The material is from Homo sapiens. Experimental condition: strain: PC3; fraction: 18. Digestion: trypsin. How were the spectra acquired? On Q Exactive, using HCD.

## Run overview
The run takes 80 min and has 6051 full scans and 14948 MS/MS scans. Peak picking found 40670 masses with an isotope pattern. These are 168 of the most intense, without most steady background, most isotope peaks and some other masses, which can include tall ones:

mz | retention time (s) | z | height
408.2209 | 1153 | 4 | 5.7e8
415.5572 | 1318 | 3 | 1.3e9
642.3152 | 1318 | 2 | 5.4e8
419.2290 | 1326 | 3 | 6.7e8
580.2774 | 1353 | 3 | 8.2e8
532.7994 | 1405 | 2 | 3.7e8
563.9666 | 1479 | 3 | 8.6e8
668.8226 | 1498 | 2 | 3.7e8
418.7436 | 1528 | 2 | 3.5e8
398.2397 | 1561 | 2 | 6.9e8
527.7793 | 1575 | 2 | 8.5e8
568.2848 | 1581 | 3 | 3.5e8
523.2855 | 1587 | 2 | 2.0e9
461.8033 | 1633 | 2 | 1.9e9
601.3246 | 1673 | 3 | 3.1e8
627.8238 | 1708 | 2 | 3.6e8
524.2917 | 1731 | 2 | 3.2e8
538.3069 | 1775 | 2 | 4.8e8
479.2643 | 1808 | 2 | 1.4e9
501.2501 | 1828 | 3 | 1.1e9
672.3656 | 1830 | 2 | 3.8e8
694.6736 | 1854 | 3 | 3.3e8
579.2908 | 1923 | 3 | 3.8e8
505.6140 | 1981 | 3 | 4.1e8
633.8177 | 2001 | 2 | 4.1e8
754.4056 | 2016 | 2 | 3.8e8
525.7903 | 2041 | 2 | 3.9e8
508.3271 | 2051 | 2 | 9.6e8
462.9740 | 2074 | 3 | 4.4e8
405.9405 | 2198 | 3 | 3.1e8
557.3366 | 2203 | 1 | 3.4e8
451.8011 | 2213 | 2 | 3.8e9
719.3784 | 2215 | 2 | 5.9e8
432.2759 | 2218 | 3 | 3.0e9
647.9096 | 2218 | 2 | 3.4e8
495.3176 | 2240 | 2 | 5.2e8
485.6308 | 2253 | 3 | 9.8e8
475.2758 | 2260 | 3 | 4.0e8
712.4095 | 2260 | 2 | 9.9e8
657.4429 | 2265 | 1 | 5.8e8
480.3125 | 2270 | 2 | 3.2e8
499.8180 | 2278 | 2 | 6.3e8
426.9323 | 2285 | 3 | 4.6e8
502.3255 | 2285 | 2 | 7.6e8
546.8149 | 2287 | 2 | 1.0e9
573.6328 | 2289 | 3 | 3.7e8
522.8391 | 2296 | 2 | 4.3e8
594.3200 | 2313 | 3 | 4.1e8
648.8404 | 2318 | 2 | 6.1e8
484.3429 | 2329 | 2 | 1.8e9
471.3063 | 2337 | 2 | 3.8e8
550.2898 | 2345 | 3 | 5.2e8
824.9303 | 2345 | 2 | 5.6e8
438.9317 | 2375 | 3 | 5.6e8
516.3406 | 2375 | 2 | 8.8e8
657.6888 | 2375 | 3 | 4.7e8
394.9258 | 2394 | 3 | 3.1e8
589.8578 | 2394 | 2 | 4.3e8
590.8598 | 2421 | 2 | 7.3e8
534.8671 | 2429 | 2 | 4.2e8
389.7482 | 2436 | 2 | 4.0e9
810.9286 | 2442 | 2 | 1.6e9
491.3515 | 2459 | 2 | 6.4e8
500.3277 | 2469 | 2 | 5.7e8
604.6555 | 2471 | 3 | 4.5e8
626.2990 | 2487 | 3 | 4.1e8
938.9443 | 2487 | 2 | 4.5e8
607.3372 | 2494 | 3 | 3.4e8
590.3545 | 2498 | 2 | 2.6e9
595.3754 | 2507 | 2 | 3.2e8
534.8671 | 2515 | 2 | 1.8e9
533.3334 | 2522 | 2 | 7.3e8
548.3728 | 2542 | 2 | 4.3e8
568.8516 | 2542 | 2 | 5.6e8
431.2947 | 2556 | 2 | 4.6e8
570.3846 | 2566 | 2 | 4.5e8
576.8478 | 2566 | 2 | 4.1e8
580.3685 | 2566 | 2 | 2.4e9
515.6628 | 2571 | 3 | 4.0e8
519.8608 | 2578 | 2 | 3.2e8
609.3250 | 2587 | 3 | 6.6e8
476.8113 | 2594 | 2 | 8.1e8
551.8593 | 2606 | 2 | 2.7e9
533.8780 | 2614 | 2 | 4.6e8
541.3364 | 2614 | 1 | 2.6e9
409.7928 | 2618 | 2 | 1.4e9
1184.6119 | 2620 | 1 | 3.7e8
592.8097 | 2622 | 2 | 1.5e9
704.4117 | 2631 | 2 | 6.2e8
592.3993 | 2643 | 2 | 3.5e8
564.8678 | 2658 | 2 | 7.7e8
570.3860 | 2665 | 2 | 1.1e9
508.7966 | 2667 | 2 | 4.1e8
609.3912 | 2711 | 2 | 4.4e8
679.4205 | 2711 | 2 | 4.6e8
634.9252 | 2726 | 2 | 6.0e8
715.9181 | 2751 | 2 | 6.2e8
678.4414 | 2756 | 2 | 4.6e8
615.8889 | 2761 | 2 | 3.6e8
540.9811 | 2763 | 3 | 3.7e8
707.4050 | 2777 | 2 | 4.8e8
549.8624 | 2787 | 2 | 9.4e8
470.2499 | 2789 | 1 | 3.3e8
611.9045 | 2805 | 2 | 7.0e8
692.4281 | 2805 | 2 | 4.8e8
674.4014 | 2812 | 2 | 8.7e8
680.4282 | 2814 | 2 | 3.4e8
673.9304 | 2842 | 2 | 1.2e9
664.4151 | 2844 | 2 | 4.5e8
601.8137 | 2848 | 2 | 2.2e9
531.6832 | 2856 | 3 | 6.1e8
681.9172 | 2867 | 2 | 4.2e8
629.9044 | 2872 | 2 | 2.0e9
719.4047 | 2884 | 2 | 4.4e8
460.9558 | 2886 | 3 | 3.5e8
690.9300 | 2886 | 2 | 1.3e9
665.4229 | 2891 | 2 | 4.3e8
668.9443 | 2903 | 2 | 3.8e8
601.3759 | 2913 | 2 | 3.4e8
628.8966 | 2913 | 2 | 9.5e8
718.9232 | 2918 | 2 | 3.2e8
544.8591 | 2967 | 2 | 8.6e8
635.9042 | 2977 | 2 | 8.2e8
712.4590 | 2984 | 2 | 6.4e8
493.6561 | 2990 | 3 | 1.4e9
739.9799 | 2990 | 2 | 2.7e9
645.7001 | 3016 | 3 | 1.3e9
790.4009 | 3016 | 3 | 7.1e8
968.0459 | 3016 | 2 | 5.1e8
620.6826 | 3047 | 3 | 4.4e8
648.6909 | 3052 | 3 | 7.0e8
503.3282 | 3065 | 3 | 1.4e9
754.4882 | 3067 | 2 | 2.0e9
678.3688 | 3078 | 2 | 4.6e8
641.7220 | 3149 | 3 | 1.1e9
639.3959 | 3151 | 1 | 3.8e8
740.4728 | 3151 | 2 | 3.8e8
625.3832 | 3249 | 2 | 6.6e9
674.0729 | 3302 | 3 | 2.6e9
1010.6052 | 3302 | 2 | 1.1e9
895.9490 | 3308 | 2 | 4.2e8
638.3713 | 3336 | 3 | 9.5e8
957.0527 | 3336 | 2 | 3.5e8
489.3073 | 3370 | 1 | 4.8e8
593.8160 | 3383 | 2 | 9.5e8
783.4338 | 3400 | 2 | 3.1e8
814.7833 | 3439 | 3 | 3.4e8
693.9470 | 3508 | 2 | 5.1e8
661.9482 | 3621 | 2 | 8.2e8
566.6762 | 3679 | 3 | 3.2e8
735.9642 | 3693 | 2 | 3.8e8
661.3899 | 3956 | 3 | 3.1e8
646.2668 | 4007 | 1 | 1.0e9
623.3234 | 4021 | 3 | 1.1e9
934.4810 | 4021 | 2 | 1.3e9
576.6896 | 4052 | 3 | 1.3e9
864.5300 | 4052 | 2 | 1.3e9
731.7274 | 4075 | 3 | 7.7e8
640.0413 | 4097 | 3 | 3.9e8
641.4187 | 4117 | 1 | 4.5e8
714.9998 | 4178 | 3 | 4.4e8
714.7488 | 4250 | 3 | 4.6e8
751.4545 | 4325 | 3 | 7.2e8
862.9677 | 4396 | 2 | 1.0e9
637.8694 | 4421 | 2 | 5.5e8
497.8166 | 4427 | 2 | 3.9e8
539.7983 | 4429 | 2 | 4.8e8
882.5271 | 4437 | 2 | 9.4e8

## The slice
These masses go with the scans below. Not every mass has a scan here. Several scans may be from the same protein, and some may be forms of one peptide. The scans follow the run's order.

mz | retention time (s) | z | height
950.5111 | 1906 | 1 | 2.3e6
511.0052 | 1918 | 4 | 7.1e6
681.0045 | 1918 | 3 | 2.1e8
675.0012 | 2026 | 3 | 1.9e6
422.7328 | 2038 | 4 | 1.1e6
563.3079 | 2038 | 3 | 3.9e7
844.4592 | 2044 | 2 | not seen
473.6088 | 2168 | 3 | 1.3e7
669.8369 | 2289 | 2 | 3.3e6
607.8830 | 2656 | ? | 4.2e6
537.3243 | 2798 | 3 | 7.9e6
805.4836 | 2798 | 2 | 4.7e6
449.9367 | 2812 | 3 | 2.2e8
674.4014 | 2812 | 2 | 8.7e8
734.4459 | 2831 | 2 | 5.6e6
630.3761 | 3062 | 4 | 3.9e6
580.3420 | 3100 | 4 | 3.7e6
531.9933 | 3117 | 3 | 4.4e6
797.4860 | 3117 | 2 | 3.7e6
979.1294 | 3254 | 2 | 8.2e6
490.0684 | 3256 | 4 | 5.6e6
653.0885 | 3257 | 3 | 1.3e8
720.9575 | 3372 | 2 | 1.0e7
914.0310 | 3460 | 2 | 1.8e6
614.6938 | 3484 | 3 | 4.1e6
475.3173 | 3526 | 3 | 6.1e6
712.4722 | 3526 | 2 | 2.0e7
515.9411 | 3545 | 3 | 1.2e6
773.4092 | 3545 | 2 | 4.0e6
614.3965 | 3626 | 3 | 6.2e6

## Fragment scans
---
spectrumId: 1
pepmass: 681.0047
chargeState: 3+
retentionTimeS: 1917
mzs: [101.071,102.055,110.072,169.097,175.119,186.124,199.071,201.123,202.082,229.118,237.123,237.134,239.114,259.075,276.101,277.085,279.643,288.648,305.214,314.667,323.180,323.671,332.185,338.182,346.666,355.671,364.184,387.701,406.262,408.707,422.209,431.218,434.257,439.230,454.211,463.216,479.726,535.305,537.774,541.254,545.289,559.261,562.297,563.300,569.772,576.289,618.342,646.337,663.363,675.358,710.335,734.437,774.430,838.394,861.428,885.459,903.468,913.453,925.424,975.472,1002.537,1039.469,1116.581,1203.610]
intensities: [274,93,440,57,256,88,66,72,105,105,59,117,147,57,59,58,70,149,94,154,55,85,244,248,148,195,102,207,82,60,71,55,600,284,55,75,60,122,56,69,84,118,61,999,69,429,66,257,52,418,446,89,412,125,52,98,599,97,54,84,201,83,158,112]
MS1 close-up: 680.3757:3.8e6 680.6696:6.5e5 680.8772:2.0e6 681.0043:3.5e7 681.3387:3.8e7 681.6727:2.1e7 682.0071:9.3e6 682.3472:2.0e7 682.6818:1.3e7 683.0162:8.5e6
Ion assignments: 175.119 y1 +R, 338.182 y2 +Y, 439.230 y3 +T, 576.289 y4 +H, 288.648 y4²⁺, 675.358 y5 +V, 774.430 y6 +V, 903.468 y7 +E, 1002.537 y8 +V, 1116.581 y9 +N, 1203.610 y10 +S, 434.257 b1 +(tmtpro)-E, 563.300 b2 +E, 710.335 b3 +M(ox), 838.394 b4 +Q, 925.424 b5 +S, 1039.469 b6 +N, 559.261 y4-NH3, 279.643 y4-H2O²⁺, 885.459 y7-H2O, 545.289 b2-H2O, 646.337 b3-CH4SO, 861.428 b5-CH4SO, 975.472 b6-CH4SO, 406.262 a1, 535.305 a2, 201.123 internal-VE-CO, 202.082 internal-SN, 229.118 internal-VE, 237.134 internal-VH, 239.114 internal-HT, 259.075 internal-EM(ox)-H2O, 276.101 internal-M(ox)Q, 277.085 internal-EM(ox), 101.071 imm Q, 102.055 imm E, 110.072 imm H, 305.214 tag ion
Ranked matches:
1) (tmtpro)-EEM(ox)QSNVEVVHTYR [99%]
From: Protein NDRG1 (NDRG1, Q92597)

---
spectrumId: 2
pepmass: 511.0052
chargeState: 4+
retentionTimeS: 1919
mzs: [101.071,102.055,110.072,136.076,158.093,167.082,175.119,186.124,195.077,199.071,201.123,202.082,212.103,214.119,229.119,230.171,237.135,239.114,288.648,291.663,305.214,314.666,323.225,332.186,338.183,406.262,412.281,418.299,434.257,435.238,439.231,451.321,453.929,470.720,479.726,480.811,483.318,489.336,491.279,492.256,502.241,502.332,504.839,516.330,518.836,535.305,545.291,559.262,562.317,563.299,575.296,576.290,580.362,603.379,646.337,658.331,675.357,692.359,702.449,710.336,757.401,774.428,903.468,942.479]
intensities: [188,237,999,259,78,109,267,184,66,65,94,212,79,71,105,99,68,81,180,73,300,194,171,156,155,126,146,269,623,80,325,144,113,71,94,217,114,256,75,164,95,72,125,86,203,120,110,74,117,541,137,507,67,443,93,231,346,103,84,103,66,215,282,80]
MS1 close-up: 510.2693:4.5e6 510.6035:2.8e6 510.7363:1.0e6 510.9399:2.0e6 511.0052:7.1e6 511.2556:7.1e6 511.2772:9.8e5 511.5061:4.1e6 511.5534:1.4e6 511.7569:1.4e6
The same neutral mass as scan 1, in a different charge state and at about the same time. The peaks in common include that scan's y1, y2, y3, y4, y4²⁺, y5, y6 and y7.
Ion assignments: 175.119 y1 +R, 338.183 y2 +Y, 439.231 y3 +T, 576.290 y4 +H, 288.648 y4²⁺, 675.357 y5 +V, 774.428 y6 +V, 903.468 y7 +E, 434.257 b1 +(tmtpro)-E, 563.299 b2 +E, 710.336 b3 +M(ox), 158.093 y1-NH3, 559.262 y4-NH3, 658.331 y5-NH3, 757.401 y6-NH3, 545.291 b2-H2O, 646.337 b3-CH4SO, 406.262 a1, 535.305 a2, 186.124 internal-NV-CO, 201.123 internal-VE-CO, 202.082 internal-SN, 214.119 internal-NV, 229.119 internal-VE, 237.135 internal-VH, 239.114 internal-HT, 101.071 imm Q, 102.055 imm E, 110.072 imm H, 136.076 imm Y, 305.214 tag ion
Ranked matches:
1) (tmtpro)-EEM(ox)QSNVEVVHTYR [99%]
From: Protein NDRG1 (NDRG1, Q92597)

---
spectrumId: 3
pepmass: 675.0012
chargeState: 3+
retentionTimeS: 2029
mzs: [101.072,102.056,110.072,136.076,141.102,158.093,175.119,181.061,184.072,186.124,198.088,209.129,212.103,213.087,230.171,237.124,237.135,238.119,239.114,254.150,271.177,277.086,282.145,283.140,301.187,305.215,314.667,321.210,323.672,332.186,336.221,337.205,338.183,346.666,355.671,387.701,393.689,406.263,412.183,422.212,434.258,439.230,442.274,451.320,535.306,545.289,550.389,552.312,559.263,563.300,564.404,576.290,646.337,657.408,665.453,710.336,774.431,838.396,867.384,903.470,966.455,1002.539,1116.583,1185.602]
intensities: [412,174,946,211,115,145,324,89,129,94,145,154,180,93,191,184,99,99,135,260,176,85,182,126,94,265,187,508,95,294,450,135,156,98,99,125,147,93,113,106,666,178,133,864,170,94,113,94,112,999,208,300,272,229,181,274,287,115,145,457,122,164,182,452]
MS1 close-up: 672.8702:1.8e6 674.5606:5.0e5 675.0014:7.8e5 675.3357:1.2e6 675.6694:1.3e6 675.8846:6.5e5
Compared with scan 2, the neutral mass is about 18.01 Da lighter. Shared peaks include scan 2's b2, b3, y1, y2, y3, y4, y6 and y7.
Ion assignments: 175.119 y1 +R, 338.183 y2 +Y, 439.230 y3 +T, 576.290 y4 +H, 774.431 y6 +VV, 903.470 y7 +E, 1002.539 y8 +V, 1116.583 y9 +N, 1185.602 y10 +S(-h2o), 434.258 b1 +(tmtpro)-E, 563.300 b2 +E, 710.336 b3 +M(ox), 838.396 b4 +Q, 158.093 y1-NH3, 559.263 y4-NH3, 545.289 b2-H2O, 646.337 b3-CH4SO, 406.263 a1, 535.306 a2, 184.072 internal-S(-h2o)N, 198.088 internal-QS(-h2o), 237.135 internal-VH, 239.114 internal-HT, 277.086 internal-EM(ox), 283.140 internal-S(-h2o)NV, 412.183 internal-S(-h2o)NVE, 101.072 imm Q, 102.056 imm E, 110.072 imm H, 136.076 imm Y, 305.215 tag ion
Ranked matches:
1) (tmtpro)-EEM(ox)QS(-h2o)NVEVVHTYR [90%]
From: Protein NDRG1 (NDRG1, Q92597)

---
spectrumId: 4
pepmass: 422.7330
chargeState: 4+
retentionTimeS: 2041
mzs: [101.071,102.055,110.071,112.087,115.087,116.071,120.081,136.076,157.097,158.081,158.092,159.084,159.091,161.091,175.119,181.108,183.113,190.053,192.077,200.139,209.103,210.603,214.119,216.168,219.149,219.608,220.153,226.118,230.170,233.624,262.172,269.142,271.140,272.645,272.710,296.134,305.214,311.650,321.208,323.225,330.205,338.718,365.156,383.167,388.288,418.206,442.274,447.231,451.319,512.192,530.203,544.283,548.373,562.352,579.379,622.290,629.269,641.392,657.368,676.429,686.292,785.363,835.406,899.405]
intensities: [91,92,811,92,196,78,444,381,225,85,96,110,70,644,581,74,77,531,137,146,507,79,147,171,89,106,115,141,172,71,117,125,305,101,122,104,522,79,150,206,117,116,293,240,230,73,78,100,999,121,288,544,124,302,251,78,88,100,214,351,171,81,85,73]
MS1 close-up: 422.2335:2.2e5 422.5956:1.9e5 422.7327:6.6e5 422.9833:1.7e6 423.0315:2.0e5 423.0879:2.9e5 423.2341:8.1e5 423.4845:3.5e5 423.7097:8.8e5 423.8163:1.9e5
Ion assignments: 451.319 y1 +K(tmtpro), 579.379 y2 +Q, 676.429 y3 +P, 338.718 y3²⁺, 209.103 b2 +AH, 296.134 b3 +S, 383.167 b4 +S, 530.203 b5 +M(ox), 629.269 b6 +V, 686.292 b7 +G, 785.363 b8 +V, 899.405 b9 +N, 562.352 y2-NH3, 330.205 y3-NH3²⁺, 365.156 b4-H2O, 512.192 b5-H2O, 622.290 b7-CH4SO, 835.406 b9-CH4SO, 181.108 a2, 271.140 internal-GVN, 101.071 imm Q, 110.071 imm H, 305.214 tag ion
Ranked matches:
1) AHSSM(ox)VGVNLPQK(tmtpro) [99%]
From: Phosphoglycerate kinase 1 (PGK1, P00558)

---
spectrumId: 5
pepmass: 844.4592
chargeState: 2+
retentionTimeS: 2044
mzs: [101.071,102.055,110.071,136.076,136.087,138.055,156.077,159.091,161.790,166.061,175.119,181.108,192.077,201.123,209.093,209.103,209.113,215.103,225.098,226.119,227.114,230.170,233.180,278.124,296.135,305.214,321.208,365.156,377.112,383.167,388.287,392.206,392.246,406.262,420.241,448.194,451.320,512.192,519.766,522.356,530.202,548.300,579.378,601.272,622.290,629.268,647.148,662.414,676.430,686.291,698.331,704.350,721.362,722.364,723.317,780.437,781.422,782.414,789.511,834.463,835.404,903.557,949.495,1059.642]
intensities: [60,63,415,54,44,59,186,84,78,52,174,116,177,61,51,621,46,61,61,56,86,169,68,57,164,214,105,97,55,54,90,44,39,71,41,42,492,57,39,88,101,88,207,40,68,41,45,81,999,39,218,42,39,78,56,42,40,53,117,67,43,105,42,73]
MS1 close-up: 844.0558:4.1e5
Same neutral mass as scan 4, at another charge and at about the same time. Recurring here: scan 4's b3, b4, b5, b6, b7, y1, y2 and y3.
Ion assignments: 451.320 y1 +K(tmtpro), 579.378 y2 +Q, 676.430 y3 +P, 789.511 y4 +L, 903.557 y5 +N, 1059.642 y7 +GV, 209.103 b2 +AH, 296.135 b3 +S, 383.167 b4 +S, 530.202 b5 +M(ox), 629.268 b6 +V, 686.291 b7 +G, 278.124 b3-H2O, 365.156 b4-H2O, 512.192 b5-H2O, 622.290 b7-CH4SO, 721.362 b8-CH4SO, 835.404 b9-CH4SO, 181.108 a2, 601.272 a6, 225.098 internal-HS, 226.119 internal-PQ, 101.071 imm Q, 110.071 imm H, 305.214 tag ion
Ranked matches:
1) AHSSM(ox)VGVNLPQK(tmtpro) [99%]
From: Phosphoglycerate kinase 1 (PGK1, P00558)

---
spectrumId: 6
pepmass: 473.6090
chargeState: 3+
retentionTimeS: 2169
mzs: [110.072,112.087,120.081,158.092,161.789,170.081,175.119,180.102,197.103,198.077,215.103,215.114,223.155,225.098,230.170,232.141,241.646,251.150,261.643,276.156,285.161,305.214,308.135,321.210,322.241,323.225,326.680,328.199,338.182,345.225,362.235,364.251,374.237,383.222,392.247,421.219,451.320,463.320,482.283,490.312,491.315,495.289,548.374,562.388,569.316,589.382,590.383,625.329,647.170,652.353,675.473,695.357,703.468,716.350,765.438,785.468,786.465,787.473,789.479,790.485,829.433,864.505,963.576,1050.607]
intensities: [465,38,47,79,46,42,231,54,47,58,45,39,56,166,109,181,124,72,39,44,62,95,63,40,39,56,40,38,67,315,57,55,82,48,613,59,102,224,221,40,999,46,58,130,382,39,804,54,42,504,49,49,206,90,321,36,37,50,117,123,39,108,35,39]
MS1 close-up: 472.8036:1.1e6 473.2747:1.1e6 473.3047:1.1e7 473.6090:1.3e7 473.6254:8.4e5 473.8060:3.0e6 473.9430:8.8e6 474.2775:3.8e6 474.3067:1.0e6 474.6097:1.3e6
Ion assignments: 175.119 y1 +R, 232.141 y2 +G, 345.225 y3 +L, 482.283 y4 +H, 241.646 y4²⁺, 569.316 y5 +S, 285.161 y5²⁺, 716.350 y6 +M(ox), 829.433 y7 +L, 392.247 b1 +(tmtpro)-S, 491.315 b2 +V, 590.383 b3 +V, 703.468 b4 +L, 158.092 y1-NH3, 215.114 y2-NH3, 328.199 y3-NH3, 276.156 y5-H2O²⁺, 652.353 y6-CH4SO, 765.438 y7-CH4SO, 864.505 y8-CH4SO, 963.576 y9-CH4SO, 364.251 a1, 463.320 a2, 562.388 a3, 675.473 a4, 197.103 internal-SH-CO, 223.155 internal-HL-CO, 225.098 internal-SH, 251.150 internal-HL, 338.182 internal-SHL, 110.072 imm H, 112.087 imm R-NH3, 305.214 tag ion
Ranked matches:
1) (tmtpro)-SVVLM(ox)SHLGR [99%]
From: Phosphoglycerate kinase 1 (PGK1, P00558)

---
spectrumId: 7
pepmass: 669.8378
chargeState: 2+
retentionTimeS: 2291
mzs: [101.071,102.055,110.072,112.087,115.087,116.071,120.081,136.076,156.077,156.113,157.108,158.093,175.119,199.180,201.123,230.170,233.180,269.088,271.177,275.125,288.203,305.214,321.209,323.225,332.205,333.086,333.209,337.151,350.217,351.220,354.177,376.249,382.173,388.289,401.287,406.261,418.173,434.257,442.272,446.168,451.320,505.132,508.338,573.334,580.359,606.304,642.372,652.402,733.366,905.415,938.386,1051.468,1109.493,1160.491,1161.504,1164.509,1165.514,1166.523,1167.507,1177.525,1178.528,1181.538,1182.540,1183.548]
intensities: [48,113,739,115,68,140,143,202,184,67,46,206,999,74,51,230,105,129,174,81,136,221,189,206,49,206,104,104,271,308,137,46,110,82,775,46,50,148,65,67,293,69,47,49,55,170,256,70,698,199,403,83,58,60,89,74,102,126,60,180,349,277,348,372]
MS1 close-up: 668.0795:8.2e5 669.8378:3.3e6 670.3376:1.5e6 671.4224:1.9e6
Ion assignments: 175.119 y1 +R, 288.203 y2 +L, 401.287 y3 +I, 573.334 y5 +GD, 733.366 y6 +C(cam), 905.415 y8 +GD, 434.257 b1 +(tmtpro)-E, 606.304 b3 +GD, 938.386 b6 +C(cam)GD, 1051.468 b7 +I, 157.108 y1-H2O, 158.093 y1-NH3, 271.177 y2-NH3, 406.261 a1, 333.086 internal-GDC(cam), 446.168 internal-C(cam)GDI, 102.055 imm E, 112.087 imm R-NH3, 305.214 tag ion
Ranked matches:
1) (tmtpro)-EGDC(cam)GDILR [99%]
From: Thialysine N-epsilon-acetyltransferase (SAT2, Q96F10)

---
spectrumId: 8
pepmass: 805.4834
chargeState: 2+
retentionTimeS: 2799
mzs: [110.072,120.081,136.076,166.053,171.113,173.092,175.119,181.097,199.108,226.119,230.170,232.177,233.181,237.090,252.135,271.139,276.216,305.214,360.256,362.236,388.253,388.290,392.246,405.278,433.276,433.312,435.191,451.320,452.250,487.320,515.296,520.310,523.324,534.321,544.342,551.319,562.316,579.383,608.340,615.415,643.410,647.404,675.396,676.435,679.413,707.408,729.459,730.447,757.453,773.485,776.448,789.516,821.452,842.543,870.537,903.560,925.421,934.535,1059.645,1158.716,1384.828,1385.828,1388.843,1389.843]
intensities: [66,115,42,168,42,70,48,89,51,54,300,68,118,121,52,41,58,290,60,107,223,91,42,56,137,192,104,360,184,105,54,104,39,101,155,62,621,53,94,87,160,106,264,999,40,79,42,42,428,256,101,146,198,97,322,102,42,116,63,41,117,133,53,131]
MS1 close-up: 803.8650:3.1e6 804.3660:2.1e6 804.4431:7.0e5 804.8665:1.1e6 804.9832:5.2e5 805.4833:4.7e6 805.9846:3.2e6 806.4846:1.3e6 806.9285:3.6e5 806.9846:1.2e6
Relative to scan 4, the neutral mass is about 77.95 Da lighter. Shared peaks include scan 4's y1, y2 and y3. Shifted by that mass: that scan's b5 to 452.250 (b1 here), b6 to 551.319 (b2 here), b7 to 608.340 (b3 here), b8 to 707.408 (b4 here), b9 to 821.452 (b5 here).
Ion assignments: 451.320 y1 +K(tmtpro), 579.383 y2 +Q, 676.435 y3 +P, 789.516 y4 +L, 903.560 y5 +N, 1059.645 y7 +GV, 1158.716 y8 +V, 452.250 b1 +(tmtpro)-M(ox), 551.319 b2 +V, 608.340 b3 +G, 707.408 b4 +V, 821.452 b5 +N, 934.535 b6 +L, 433.312 y1-H2O, 487.320 b2-CH4SO, 544.342 b3-CH4SO, 643.410 b4-CH4SO, 757.453 b5-CH4SO, 870.537 b6-CH4SO, 523.324 a2, 679.413 a4, 773.485 prec-CH4SO²⁺, 271.139 internal-GVN, 305.214 tag ion
Ranked matches:
1) (tmtpro)-M(ox)VGVNLPQK(tmtpro) [99%]
From: Phosphoglycerate kinase 1 (PGK1, P00558)

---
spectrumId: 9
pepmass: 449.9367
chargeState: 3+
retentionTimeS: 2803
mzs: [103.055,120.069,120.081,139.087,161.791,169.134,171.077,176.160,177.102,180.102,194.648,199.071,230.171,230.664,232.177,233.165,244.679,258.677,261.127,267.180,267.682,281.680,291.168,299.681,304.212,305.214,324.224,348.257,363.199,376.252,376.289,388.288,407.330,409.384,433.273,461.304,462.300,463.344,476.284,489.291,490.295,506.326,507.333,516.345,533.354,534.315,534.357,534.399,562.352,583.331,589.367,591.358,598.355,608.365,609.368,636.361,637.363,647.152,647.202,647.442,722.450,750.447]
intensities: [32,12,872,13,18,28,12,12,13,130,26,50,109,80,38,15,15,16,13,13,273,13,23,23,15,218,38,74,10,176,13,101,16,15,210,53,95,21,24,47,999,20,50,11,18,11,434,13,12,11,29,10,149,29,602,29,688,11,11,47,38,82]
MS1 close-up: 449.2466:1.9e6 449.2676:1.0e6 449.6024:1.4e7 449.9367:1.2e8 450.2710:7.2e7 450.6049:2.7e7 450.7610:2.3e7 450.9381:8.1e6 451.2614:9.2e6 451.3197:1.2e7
Ion assignments: 598.355 y2 +M(ox)K(tmtpro), 299.681 y2²⁺, 376.252 b1 +(tmtpro)-A, 433.273 b2 +G, 490.295 b3 +G, 637.363 b4 +F, 750.447 b5 +L, 534.357 y2-CH4SO, 267.682 y2-CH4SO²⁺, 291.168 y2-NH3²⁺, 647.442 y3-CH4SO, 348.257 a1, 462.300 a3, 609.368 a4, 722.450 a5, 261.127 internal-LM(ox), 120.081 imm F, 305.214 tag ion
Ranked matches:
1) (tmtpro)-AGGFLM(ox)K(tmtpro) [95%]
From: Phosphoglycerate kinase 1 (PGK1, P00558)

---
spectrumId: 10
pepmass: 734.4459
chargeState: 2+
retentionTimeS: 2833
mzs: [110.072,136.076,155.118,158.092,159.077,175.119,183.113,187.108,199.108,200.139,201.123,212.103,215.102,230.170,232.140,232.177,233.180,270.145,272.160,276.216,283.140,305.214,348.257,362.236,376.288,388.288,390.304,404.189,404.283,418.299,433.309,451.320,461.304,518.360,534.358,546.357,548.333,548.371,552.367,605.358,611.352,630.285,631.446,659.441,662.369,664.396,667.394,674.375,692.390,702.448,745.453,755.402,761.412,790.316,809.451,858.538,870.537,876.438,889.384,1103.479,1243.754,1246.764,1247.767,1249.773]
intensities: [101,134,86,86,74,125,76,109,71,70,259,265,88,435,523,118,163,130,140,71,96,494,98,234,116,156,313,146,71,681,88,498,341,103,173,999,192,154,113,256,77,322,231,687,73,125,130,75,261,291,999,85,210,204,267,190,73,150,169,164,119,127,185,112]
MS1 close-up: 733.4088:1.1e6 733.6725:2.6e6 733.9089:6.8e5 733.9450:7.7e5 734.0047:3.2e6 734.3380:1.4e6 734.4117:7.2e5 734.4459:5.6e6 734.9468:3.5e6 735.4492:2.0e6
Ion assignments: no assignments
Ranked matches: no peptide assigned

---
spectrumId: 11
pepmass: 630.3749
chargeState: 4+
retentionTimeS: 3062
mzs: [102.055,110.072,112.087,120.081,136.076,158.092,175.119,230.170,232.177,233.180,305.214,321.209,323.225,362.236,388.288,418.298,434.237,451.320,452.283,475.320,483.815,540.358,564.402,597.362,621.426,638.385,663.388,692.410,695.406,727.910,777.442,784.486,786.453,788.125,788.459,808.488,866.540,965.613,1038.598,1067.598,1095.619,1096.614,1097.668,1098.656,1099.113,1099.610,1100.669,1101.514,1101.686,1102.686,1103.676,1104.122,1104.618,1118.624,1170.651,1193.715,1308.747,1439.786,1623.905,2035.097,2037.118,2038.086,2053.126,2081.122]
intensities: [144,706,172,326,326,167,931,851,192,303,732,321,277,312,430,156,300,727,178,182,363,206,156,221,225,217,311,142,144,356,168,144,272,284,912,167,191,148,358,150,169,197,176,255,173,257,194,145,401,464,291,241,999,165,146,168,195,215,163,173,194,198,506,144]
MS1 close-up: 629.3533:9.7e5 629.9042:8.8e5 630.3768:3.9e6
Ion assignments: 175.119 y1 +R, 434.237 y4 +ATS, 866.540 y5 +K(tmtpro), 965.613 y6 +V, 1193.715 y8 +EV, 597.362 y8²⁺, 1308.747 y9 +D, 1439.786 y10 +M, 1623.905 y12 +AL, 362.236 b1 +(tmtpro)-G, 483.815 b4²⁺ +TK(tmtpro)A, 540.358 b5²⁺ +L, 663.388 b7²⁺ +MD, 727.910 b8²⁺ +E, 777.442 b9²⁺ +V, 158.092 y1-NH3, 102.055 imm E, 112.087 imm R-NH3, 305.214 tag ion
Ranked matches:
1) (tmtpro)-GTK(tmtpro)ALMDEVVK(tmtpro)ATSR [99%]
From: Phosphoglycerate kinase 1 (PGK1, P00558)

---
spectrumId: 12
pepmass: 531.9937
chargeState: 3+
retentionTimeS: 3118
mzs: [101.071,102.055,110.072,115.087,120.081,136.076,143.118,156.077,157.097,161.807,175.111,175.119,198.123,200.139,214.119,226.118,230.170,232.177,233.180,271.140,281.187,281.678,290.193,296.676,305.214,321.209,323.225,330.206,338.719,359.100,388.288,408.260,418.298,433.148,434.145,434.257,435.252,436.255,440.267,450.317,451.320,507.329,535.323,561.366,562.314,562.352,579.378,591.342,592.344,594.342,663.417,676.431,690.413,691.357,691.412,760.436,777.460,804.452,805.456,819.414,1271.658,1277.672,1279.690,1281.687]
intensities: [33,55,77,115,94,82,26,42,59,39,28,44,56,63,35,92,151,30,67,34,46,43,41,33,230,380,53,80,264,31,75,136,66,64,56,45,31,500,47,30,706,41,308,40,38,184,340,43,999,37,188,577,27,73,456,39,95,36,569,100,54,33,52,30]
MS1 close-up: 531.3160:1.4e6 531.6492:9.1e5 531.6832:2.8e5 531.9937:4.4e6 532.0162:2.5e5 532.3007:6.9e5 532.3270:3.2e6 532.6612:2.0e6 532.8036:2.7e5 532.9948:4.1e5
Relative to scan 8, the neutral mass is about 15.99 Da lighter. Shared peaks include scan 8's y1, y2 and y3. Moved by the same mass: that scan's b1 to 436.255, b2 to 535.323, b3 to 592.344, b4 to 691.412, b5 to 805.456.
Ion assignments: 451.320 y1 +K(tmtpro), 579.378 y2 +Q, 290.193 y2²⁺, 676.431 y3 +P, 338.719 y3²⁺, 436.255 b1 +(tmtpro)-M, 535.323 b2 +V, 592.344 b3 +G, 691.412 b4 +V, 805.456 b5 +N, 561.366 y2-H2O, 562.352 y2-NH3, 281.678 y2-NH3²⁺, 330.206 y3-NH3²⁺, 408.260 a1, 507.329 a2, 663.417 a4, 777.460 a5, 157.097 internal-VG, 198.123 internal-PQ-CO, 214.119 internal-VN, 226.118 internal-PQ, 271.140 internal-GVN, 101.071 imm Q, 305.214 tag ion
Ranked matches:
1) (tmtpro)-MVGVNLPQK(tmtpro) [99%]
From: Phosphoglycerate kinase 1 (PGK1, P00558)

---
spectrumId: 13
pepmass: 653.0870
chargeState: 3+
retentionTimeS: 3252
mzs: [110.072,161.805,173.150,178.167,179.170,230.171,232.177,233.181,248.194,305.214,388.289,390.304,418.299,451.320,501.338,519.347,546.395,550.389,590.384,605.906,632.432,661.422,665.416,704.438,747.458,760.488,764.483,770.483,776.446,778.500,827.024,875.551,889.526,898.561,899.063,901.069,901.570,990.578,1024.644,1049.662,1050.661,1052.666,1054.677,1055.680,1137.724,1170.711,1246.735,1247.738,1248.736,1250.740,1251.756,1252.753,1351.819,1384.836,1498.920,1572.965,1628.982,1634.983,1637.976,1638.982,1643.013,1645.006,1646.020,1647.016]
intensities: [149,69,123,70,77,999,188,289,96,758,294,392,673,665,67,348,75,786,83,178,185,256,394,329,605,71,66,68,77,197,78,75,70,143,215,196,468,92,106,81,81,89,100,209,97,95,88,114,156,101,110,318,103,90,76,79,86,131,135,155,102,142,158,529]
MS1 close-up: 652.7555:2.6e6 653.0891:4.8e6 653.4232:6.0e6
Ion assignments: 451.320 y1 +K(tmtpro), 550.389 y2 +V, 665.416 y3 +D, 778.500 y4 +L, 605.906 y5²⁺ +K(tmtpro), 770.483 y8²⁺ +TLD, 418.299 b1 +(tmtpro)-L, 519.347 b2 +T, 632.432 b3 +L, 747.458 b4 +D, 590.384 b5²⁺ +K(tmtpro), 704.438 b7²⁺ +LD, 760.488 y4-H2O, 501.338 b2-H2O, 390.304 a1, 661.422 internal-LDK(tmtpro), 776.446 internal-DK(tmtpro)LD, 305.214 tag ion
Ranked matches:
1) (tmtpro)-LTLDK(tmtpro)LDVK(tmtpro) [99%]
From: Phosphoglycerate kinase 1 (PGK1, P00558)

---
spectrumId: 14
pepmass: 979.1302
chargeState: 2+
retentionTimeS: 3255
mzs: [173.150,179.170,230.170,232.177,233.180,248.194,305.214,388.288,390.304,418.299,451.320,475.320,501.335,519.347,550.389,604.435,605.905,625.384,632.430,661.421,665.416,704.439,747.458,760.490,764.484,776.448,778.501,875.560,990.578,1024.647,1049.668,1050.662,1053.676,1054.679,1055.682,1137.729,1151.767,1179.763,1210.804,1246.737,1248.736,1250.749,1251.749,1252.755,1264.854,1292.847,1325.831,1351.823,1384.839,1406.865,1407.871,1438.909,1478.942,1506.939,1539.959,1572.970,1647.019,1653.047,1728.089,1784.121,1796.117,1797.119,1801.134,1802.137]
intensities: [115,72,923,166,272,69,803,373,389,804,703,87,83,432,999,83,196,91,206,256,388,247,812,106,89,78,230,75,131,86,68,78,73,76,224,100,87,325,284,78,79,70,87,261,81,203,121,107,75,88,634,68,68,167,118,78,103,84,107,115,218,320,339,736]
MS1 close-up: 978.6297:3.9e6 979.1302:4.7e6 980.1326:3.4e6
Same neutral mass as scan 13, in a different charge state and at about the same time. The peaks in common include scan 13's b3, b4, b7²⁺, y1, y2, y3, y4 and y5²⁺.
Ion assignments: 451.320 y1 +K(tmtpro), 550.389 y2 +V, 665.416 y3 +D, 778.501 y4 +L, 1210.804 y5 +K(tmtpro), 605.905 y5²⁺, 1325.831 y6 +D, 1438.909 y7 +L, 1539.959 y8 +T, 418.299 b1 +(tmtpro)-L, 519.347 b2 +T, 632.430 b3 +L, 747.458 b4 +D, 1179.763 b5 +K(tmtpro), 1292.847 b6 +L, 1407.871 b7 +D, 704.439 b7²⁺, 1506.939 b8 +V, 760.490 y4-H2O, 501.335 b2-H2O, 390.304 a1, 604.435 a3, 1151.767 a5, 1264.854 a6, 1478.942 a8, 661.421 internal-LDK(tmtpro), 776.448 internal-DK(tmtpro)LD, 305.214 tag ion
Ranked matches:
1) (tmtpro)-LTLDK(tmtpro)LDVK(tmtpro) [99%]
From: Phosphoglycerate kinase 1 (PGK1, P00558)

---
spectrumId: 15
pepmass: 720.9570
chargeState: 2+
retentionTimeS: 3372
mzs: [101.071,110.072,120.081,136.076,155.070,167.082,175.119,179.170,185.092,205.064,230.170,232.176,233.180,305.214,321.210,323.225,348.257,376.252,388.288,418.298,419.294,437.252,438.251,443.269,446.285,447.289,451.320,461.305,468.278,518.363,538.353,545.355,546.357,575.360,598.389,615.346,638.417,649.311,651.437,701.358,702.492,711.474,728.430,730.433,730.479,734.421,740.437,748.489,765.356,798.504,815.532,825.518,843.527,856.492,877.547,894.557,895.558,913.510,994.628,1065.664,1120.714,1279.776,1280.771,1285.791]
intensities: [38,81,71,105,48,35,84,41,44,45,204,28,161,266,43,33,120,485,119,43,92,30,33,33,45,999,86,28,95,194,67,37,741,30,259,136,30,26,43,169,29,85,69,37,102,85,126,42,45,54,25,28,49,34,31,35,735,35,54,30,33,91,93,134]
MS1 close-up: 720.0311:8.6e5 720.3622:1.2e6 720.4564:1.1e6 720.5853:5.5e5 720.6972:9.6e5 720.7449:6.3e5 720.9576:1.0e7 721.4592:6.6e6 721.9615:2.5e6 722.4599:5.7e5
Ion assignments: 598.389 y2 +K(tmtpro)F, 711.474 y3 +I, 798.504 y4 +S, 895.558 y5 +P, 994.628 y6 +V, 1065.664 y7 +A, 376.252 b1 +(tmtpro)-A, 447.289 b2 +A, 546.357 b3 +V, 843.527 b6 +PSI, 638.417 b7²⁺ +K(tmtpro), 877.547 y5-H2O, 825.518 b6-H2O, 348.257 a1, 419.294 a2, 518.363 a3, 815.532 a6, 167.082 internal-PS-H2O, 185.092 internal-PS, 730.479 internal-PSIK(tmtpro), 120.081 imm F, 305.214 tag ion
Ranked matches:
1) (tmtpro)-AAVPSIK(tmtpro)F [99%]
From: Phosphoglycerate kinase 1 (PGK1, P00558)

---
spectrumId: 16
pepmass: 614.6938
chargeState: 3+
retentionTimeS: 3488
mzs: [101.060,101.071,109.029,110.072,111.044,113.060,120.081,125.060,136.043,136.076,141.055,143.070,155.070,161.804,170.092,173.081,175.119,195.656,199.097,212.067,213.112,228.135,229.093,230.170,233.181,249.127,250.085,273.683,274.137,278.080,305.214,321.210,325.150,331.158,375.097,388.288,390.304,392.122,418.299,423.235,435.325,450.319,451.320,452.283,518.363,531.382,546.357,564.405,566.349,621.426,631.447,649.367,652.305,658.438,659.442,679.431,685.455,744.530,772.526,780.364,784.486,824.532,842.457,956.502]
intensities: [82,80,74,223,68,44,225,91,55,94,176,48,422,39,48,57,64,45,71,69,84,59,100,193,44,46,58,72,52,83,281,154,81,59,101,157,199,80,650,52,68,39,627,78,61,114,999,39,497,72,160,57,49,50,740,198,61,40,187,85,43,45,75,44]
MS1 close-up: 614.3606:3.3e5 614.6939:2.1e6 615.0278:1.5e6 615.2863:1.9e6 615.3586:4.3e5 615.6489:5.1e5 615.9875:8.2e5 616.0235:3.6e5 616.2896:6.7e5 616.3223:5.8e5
Ion assignments: 451.320 y1 +K(tmtpro), 566.349 y2 +D, 679.431 y3 +L, 842.457 y4 +M(diox), 956.502 y5 +N, 418.299 b1 +(tmtpro)-I, 546.357 b2 +Q, 659.442 b3 +L, 772.526 b4 +I, 390.304 a1, 518.363 a2, 631.447 a3, 744.530 a4, 228.135 internal-IN, 229.093 internal-NN, 250.085 internal-NM(diox)-CO, 278.080 internal-NM(diox), 392.122 internal-NNM(diox), 101.071 imm Q, 305.214 tag ion
Ranked matches:
1) (tmtpro)-IQLINNM(diox)LDK(tmtpro) [90%]
From: Phosphoglycerate kinase 1 (PGK1, P00558)

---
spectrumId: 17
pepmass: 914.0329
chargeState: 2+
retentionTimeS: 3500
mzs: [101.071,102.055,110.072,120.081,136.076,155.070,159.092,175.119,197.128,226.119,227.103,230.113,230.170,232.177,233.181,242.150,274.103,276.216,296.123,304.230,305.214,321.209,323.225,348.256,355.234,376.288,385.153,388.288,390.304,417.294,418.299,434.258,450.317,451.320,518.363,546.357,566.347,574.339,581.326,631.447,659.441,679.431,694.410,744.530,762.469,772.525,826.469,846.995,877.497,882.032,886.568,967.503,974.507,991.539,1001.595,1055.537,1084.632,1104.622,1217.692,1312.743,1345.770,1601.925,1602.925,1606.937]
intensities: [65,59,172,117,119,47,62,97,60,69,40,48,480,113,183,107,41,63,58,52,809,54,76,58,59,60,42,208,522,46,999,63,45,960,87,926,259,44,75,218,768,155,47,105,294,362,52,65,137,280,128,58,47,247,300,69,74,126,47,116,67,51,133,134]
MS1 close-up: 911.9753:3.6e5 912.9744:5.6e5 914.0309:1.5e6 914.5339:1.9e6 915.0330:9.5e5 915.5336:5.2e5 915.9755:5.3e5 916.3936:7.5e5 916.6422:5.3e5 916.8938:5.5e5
Against scan 16, this peptide measures about 15.01 Da lighter. Recurring here: that scan's b1, b2, b3, b4, y1, y2 and y3.
Ion assignments: 451.320 y1 +K(tmtpro), 566.347 y2 +D, 679.431 y3 +L, 826.469 y4 +M(ox), 1055.537 y6 +NN(deam), 418.299 b1 +(tmtpro)-I, 546.357 b2 +Q, 659.441 b3 +L, 772.525 b4 +I, 886.568 b5 +N, 1001.595 b6 +N(deam), 762.469 y4-CH4SO, 877.497 y5-CH4SO, 991.539 y6-CH4SO, 1104.622 y7-CH4SO, 1345.770 y9-CH4SO, 1084.632 b7-CH4SO, 1312.743 b9-CH4SO, 390.304 a1, 518.363 a2, 631.447 a3, 744.530 a4, 882.032 prec-CH4SO²⁺, 242.150 internal-QL, 355.234 internal-QLI, 101.071 imm Q, 305.214 tag ion
Ranked matches:
1) (tmtpro)-IQLINN(deam)M(ox)LDK(tmtpro) [99%]
From: Phosphoglycerate kinase 1 (PGK1, P00558)

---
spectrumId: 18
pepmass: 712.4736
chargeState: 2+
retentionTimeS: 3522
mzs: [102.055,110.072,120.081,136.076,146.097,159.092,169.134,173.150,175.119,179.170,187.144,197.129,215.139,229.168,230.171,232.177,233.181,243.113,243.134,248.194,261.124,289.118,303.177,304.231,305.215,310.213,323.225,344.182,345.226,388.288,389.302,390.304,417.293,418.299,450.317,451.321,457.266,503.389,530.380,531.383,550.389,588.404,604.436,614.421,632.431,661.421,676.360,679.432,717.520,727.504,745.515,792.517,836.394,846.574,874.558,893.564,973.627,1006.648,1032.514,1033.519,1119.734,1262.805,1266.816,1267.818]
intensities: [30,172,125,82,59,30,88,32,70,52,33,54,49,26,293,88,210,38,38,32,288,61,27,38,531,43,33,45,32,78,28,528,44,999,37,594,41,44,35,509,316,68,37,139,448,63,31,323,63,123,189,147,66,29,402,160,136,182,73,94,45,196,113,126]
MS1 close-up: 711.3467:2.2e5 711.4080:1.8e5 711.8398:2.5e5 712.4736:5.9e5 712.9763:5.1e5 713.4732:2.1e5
Ion assignments: 451.321 y1 +K(tmtpro), 550.389 y2 +V, 679.432 y3 +E, 792.517 y4 +I, 893.564 y5 +T, 1006.648 y6 +L, 418.299 b1 +(tmtpro)-I, 531.383 b2 +L, 632.431 b3 +T, 745.515 b4 +I, 874.558 b5 +E, 973.627 b6 +V, 661.421 y3-H2O, 614.421 b3-H2O, 727.504 b4-H2O, 390.304 a1, 503.389 a2, 604.436 a3, 717.520 a4, 187.144 internal-LT-CO, 197.129 internal-LT-H2O, 215.139 internal-LT, 243.134 internal-IE, 344.182 internal-TIE, 457.266 internal-LTIE, 102.055 imm E, 305.215 tag ion
Ranked matches:
1) (tmtpro)-ILTIEVK(tmtpro) [99%]
From: DnaJ homolog subfamily B member 1 (DNAJB1, P25685)

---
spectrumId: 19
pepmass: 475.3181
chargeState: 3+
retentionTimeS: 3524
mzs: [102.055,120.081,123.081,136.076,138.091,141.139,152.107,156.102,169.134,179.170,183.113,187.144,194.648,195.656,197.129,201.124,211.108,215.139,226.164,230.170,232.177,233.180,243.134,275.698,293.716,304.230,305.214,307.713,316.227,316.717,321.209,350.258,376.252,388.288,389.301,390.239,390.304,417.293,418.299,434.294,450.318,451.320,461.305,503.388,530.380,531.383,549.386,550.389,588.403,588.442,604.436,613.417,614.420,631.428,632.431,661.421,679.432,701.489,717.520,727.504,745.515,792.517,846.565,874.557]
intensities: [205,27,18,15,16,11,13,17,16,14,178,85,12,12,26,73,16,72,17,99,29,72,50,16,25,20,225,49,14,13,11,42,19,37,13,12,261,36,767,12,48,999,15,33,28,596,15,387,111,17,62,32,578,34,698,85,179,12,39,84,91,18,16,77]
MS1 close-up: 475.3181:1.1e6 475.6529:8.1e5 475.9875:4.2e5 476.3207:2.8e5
Same neutral mass as scan 18, at another charge and at about the same time. Shared peaks include scan 18's b2, b3, b4, b5, y1, y2, y3 and y4.
Ion assignments: 451.320 y1 +K(tmtpro), 226.164 y1²⁺, 550.389 y2 +V, 275.698 y2²⁺, 679.432 y3 +E, 792.517 y4 +I, 418.299 b1 +(tmtpro)-I, 531.383 b2 +L, 632.431 b3 +T, 745.515 b4 +I, 874.557 b5 +E, 434.294 y1-NH3, 661.421 y3-H2O, 614.420 b3-H2O, 727.504 b4-H2O, 390.304 a1, 503.388 a2, 604.436 a3, 717.520 a4, 846.565 a5, 187.144 internal-LT-CO, 197.129 internal-LT-H2O, 215.139 internal-LT, 243.134 internal-IE, 102.055 imm E, 305.214 tag ion
Ranked matches:
1) (tmtpro)-ILTIEVK(tmtpro) [99%]
From: DnaJ homolog subfamily B member 1 (DNAJB1, P25685)

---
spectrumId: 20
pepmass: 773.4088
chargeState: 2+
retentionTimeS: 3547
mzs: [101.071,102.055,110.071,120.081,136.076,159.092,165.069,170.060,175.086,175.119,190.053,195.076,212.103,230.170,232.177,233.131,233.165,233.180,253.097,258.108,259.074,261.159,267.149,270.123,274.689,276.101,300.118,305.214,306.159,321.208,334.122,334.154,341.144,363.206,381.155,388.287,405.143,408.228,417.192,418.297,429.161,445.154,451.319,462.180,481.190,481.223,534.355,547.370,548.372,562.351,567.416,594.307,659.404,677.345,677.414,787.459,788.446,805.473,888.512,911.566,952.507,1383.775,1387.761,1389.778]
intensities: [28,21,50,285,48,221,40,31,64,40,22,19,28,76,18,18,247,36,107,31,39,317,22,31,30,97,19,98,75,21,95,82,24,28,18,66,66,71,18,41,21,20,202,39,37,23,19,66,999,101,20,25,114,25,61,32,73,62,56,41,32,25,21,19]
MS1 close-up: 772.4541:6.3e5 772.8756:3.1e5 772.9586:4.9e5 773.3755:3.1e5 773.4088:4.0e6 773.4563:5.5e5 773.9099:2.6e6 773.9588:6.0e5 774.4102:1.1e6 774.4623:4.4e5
Ion assignments: 451.319 y1 +K(tmtpro), 548.372 y2 +P, 677.414 y3 +E, 805.473 y4 +Q, 952.507 y5 +M(ox), 261.159 b2 +LF, 408.228 b3 +F, 594.307 b4 +W, 659.404 y3-H2O, 787.459 y4-H2O, 788.446 y4-NH3, 888.512 y5-CH4SO, 677.345 b5-CH4SO, 233.165 a2, 258.108 internal-QE, 276.101 internal-M(ox)Q, 306.159 internal-FW-CO, 334.122 internal-WM(ox), 334.154 internal-FW, 405.143 internal-M(ox)QE, 462.180 internal-WM(ox)Q, 481.190 internal-FWM(ox), 481.223 internal-FFW, 101.071 imm Q, 102.055 imm E, 120.081 imm F, 159.092 imm W, 305.214 tag ion
Ranked matches:
1) LFFWM(ox)QEPK(tmtpro) [99%]
From: Proteasomal ubiquitin receptor ADRM1 (ADRM1, Q16186)

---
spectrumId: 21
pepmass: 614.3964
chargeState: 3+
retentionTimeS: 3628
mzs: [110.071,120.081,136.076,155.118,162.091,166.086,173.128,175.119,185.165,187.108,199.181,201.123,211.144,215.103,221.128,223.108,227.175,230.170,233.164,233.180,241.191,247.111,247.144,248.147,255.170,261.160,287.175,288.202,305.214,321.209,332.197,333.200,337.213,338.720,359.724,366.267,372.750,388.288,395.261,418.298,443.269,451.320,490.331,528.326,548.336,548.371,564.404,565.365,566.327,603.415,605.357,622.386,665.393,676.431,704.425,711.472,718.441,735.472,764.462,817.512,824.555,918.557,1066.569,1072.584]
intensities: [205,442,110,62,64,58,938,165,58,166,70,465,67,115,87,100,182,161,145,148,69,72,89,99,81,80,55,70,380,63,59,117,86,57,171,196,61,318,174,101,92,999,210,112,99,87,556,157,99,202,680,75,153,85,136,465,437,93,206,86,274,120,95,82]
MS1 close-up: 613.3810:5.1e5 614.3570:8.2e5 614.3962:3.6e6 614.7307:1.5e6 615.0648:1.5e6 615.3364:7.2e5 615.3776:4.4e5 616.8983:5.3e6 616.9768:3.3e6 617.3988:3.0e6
Ion assignments: 451.320 y1 +K(tmtpro), 564.404 y2 +L, 711.472 y3 +F, 824.555 y4 +L, 201.123 b2 +SL, 918.557 b6, 173.128 a2, 603.415 internal-LGK(tmtpro), 605.357 internal-GK(tmtpro)D, 704.425 internal-GK(tmtpro)DV, 718.441 internal-LGK(tmtpro)D, 120.081 imm F, 305.214 tag ion
Ranked matches:
1) SLLGK(tmtpro)DVLFLK(tmtpro) [99%]
From: Phosphoglycerate kinase 1 (PGK1, P00558) (or a close relative)

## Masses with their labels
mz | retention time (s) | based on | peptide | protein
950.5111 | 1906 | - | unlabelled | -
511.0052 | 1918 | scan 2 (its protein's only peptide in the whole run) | (tmtpro)-EEM(ox)QSNVEVVHTYR | NDRG1 (rests on one peptide)
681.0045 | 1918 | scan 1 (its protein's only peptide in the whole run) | (tmtpro)-EEM(ox)QSNVEVVHTYR | NDRG1 (rests on one peptide)
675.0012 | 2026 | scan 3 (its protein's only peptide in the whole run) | (tmtpro)-EEM(ox)QS(-h2o)NVEVVHTYR | NDRG1 (rests on one peptide)
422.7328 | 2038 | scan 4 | AHSSM(ox)VGVNLPQK(tmtpro) | PGK1
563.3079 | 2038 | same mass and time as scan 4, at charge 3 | AHSSM(ox)VGVNLPQK(tmtpro) | PGK1
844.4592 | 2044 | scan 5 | AHSSM(ox)VGVNLPQK(tmtpro) | PGK1
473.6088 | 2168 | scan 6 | (tmtpro)-SVVLM(ox)SHLGR | PGK1
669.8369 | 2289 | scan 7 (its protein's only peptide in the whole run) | (tmtpro)-EGDC(cam)GDILR | SAT2 (rests on one peptide)
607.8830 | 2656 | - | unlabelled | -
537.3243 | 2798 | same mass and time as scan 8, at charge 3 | (tmtpro)-M(ox)VGVNLPQK(tmtpro) | PGK1
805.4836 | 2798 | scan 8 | (tmtpro)-M(ox)VGVNLPQK(tmtpro) | PGK1
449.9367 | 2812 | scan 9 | (tmtpro)-AGGFLM(ox)K(tmtpro) | PGK1
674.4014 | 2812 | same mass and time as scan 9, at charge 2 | (tmtpro)-AGGFLM(ox)K(tmtpro) | PGK1
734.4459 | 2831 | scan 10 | unlabelled | -
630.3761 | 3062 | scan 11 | (tmtpro)-GTK(tmtpro)ALMDEVVK(tmtpro)ATSR | PGK1
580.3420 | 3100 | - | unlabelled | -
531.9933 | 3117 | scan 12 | (tmtpro)-MVGVNLPQK(tmtpro) | PGK1
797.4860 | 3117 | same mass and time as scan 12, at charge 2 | (tmtpro)-MVGVNLPQK(tmtpro) | PGK1
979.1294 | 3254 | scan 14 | (tmtpro)-LTLDK(tmtpro)LDVK(tmtpro) | PGK1
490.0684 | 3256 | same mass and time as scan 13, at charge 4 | (tmtpro)-LTLDK(tmtpro)LDVK(tmtpro) | PGK1
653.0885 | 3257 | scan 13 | (tmtpro)-LTLDK(tmtpro)LDVK(tmtpro) | PGK1
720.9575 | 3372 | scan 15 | (tmtpro)-AAVPSIK(tmtpro)F | PGK1
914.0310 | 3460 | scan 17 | (tmtpro)-IQLINN(deam)M(ox)LDK(tmtpro) | PGK1
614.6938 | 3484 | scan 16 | (tmtpro)-IQLINNM(diox)LDK(tmtpro) | PGK1
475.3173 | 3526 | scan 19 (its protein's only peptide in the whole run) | (tmtpro)-ILTIEVK(tmtpro) | DNAJB1 (rests on one peptide)
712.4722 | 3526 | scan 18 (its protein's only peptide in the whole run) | (tmtpro)-ILTIEVK(tmtpro) | DNAJB1 (rests on one peptide)
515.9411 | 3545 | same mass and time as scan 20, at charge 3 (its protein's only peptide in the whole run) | LFFWM(ox)QEPK(tmtpro) | ADRM1 (rests on one peptide)
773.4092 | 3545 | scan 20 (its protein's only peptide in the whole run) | LFFWM(ox)QEPK(tmtpro) | ADRM1 (rests on one peptide)
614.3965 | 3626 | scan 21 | SLLGK(tmtpro)DVLFLK(tmtpro) | PGK1 (or a close relative)

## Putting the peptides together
- Scans 4, 5, 6, 8, 9, 11, 12, 13, 14, 15, 16, 17 and 21: 9 peptides of Phosphoglycerate kinase 1 (PGK1, P00558). These scans cover residues 7-15, 42-49, 57-66, 87-97, 172-191, 221-230 and 351-365 of its 417 residues. 1 of the peptides could also come from a close relative.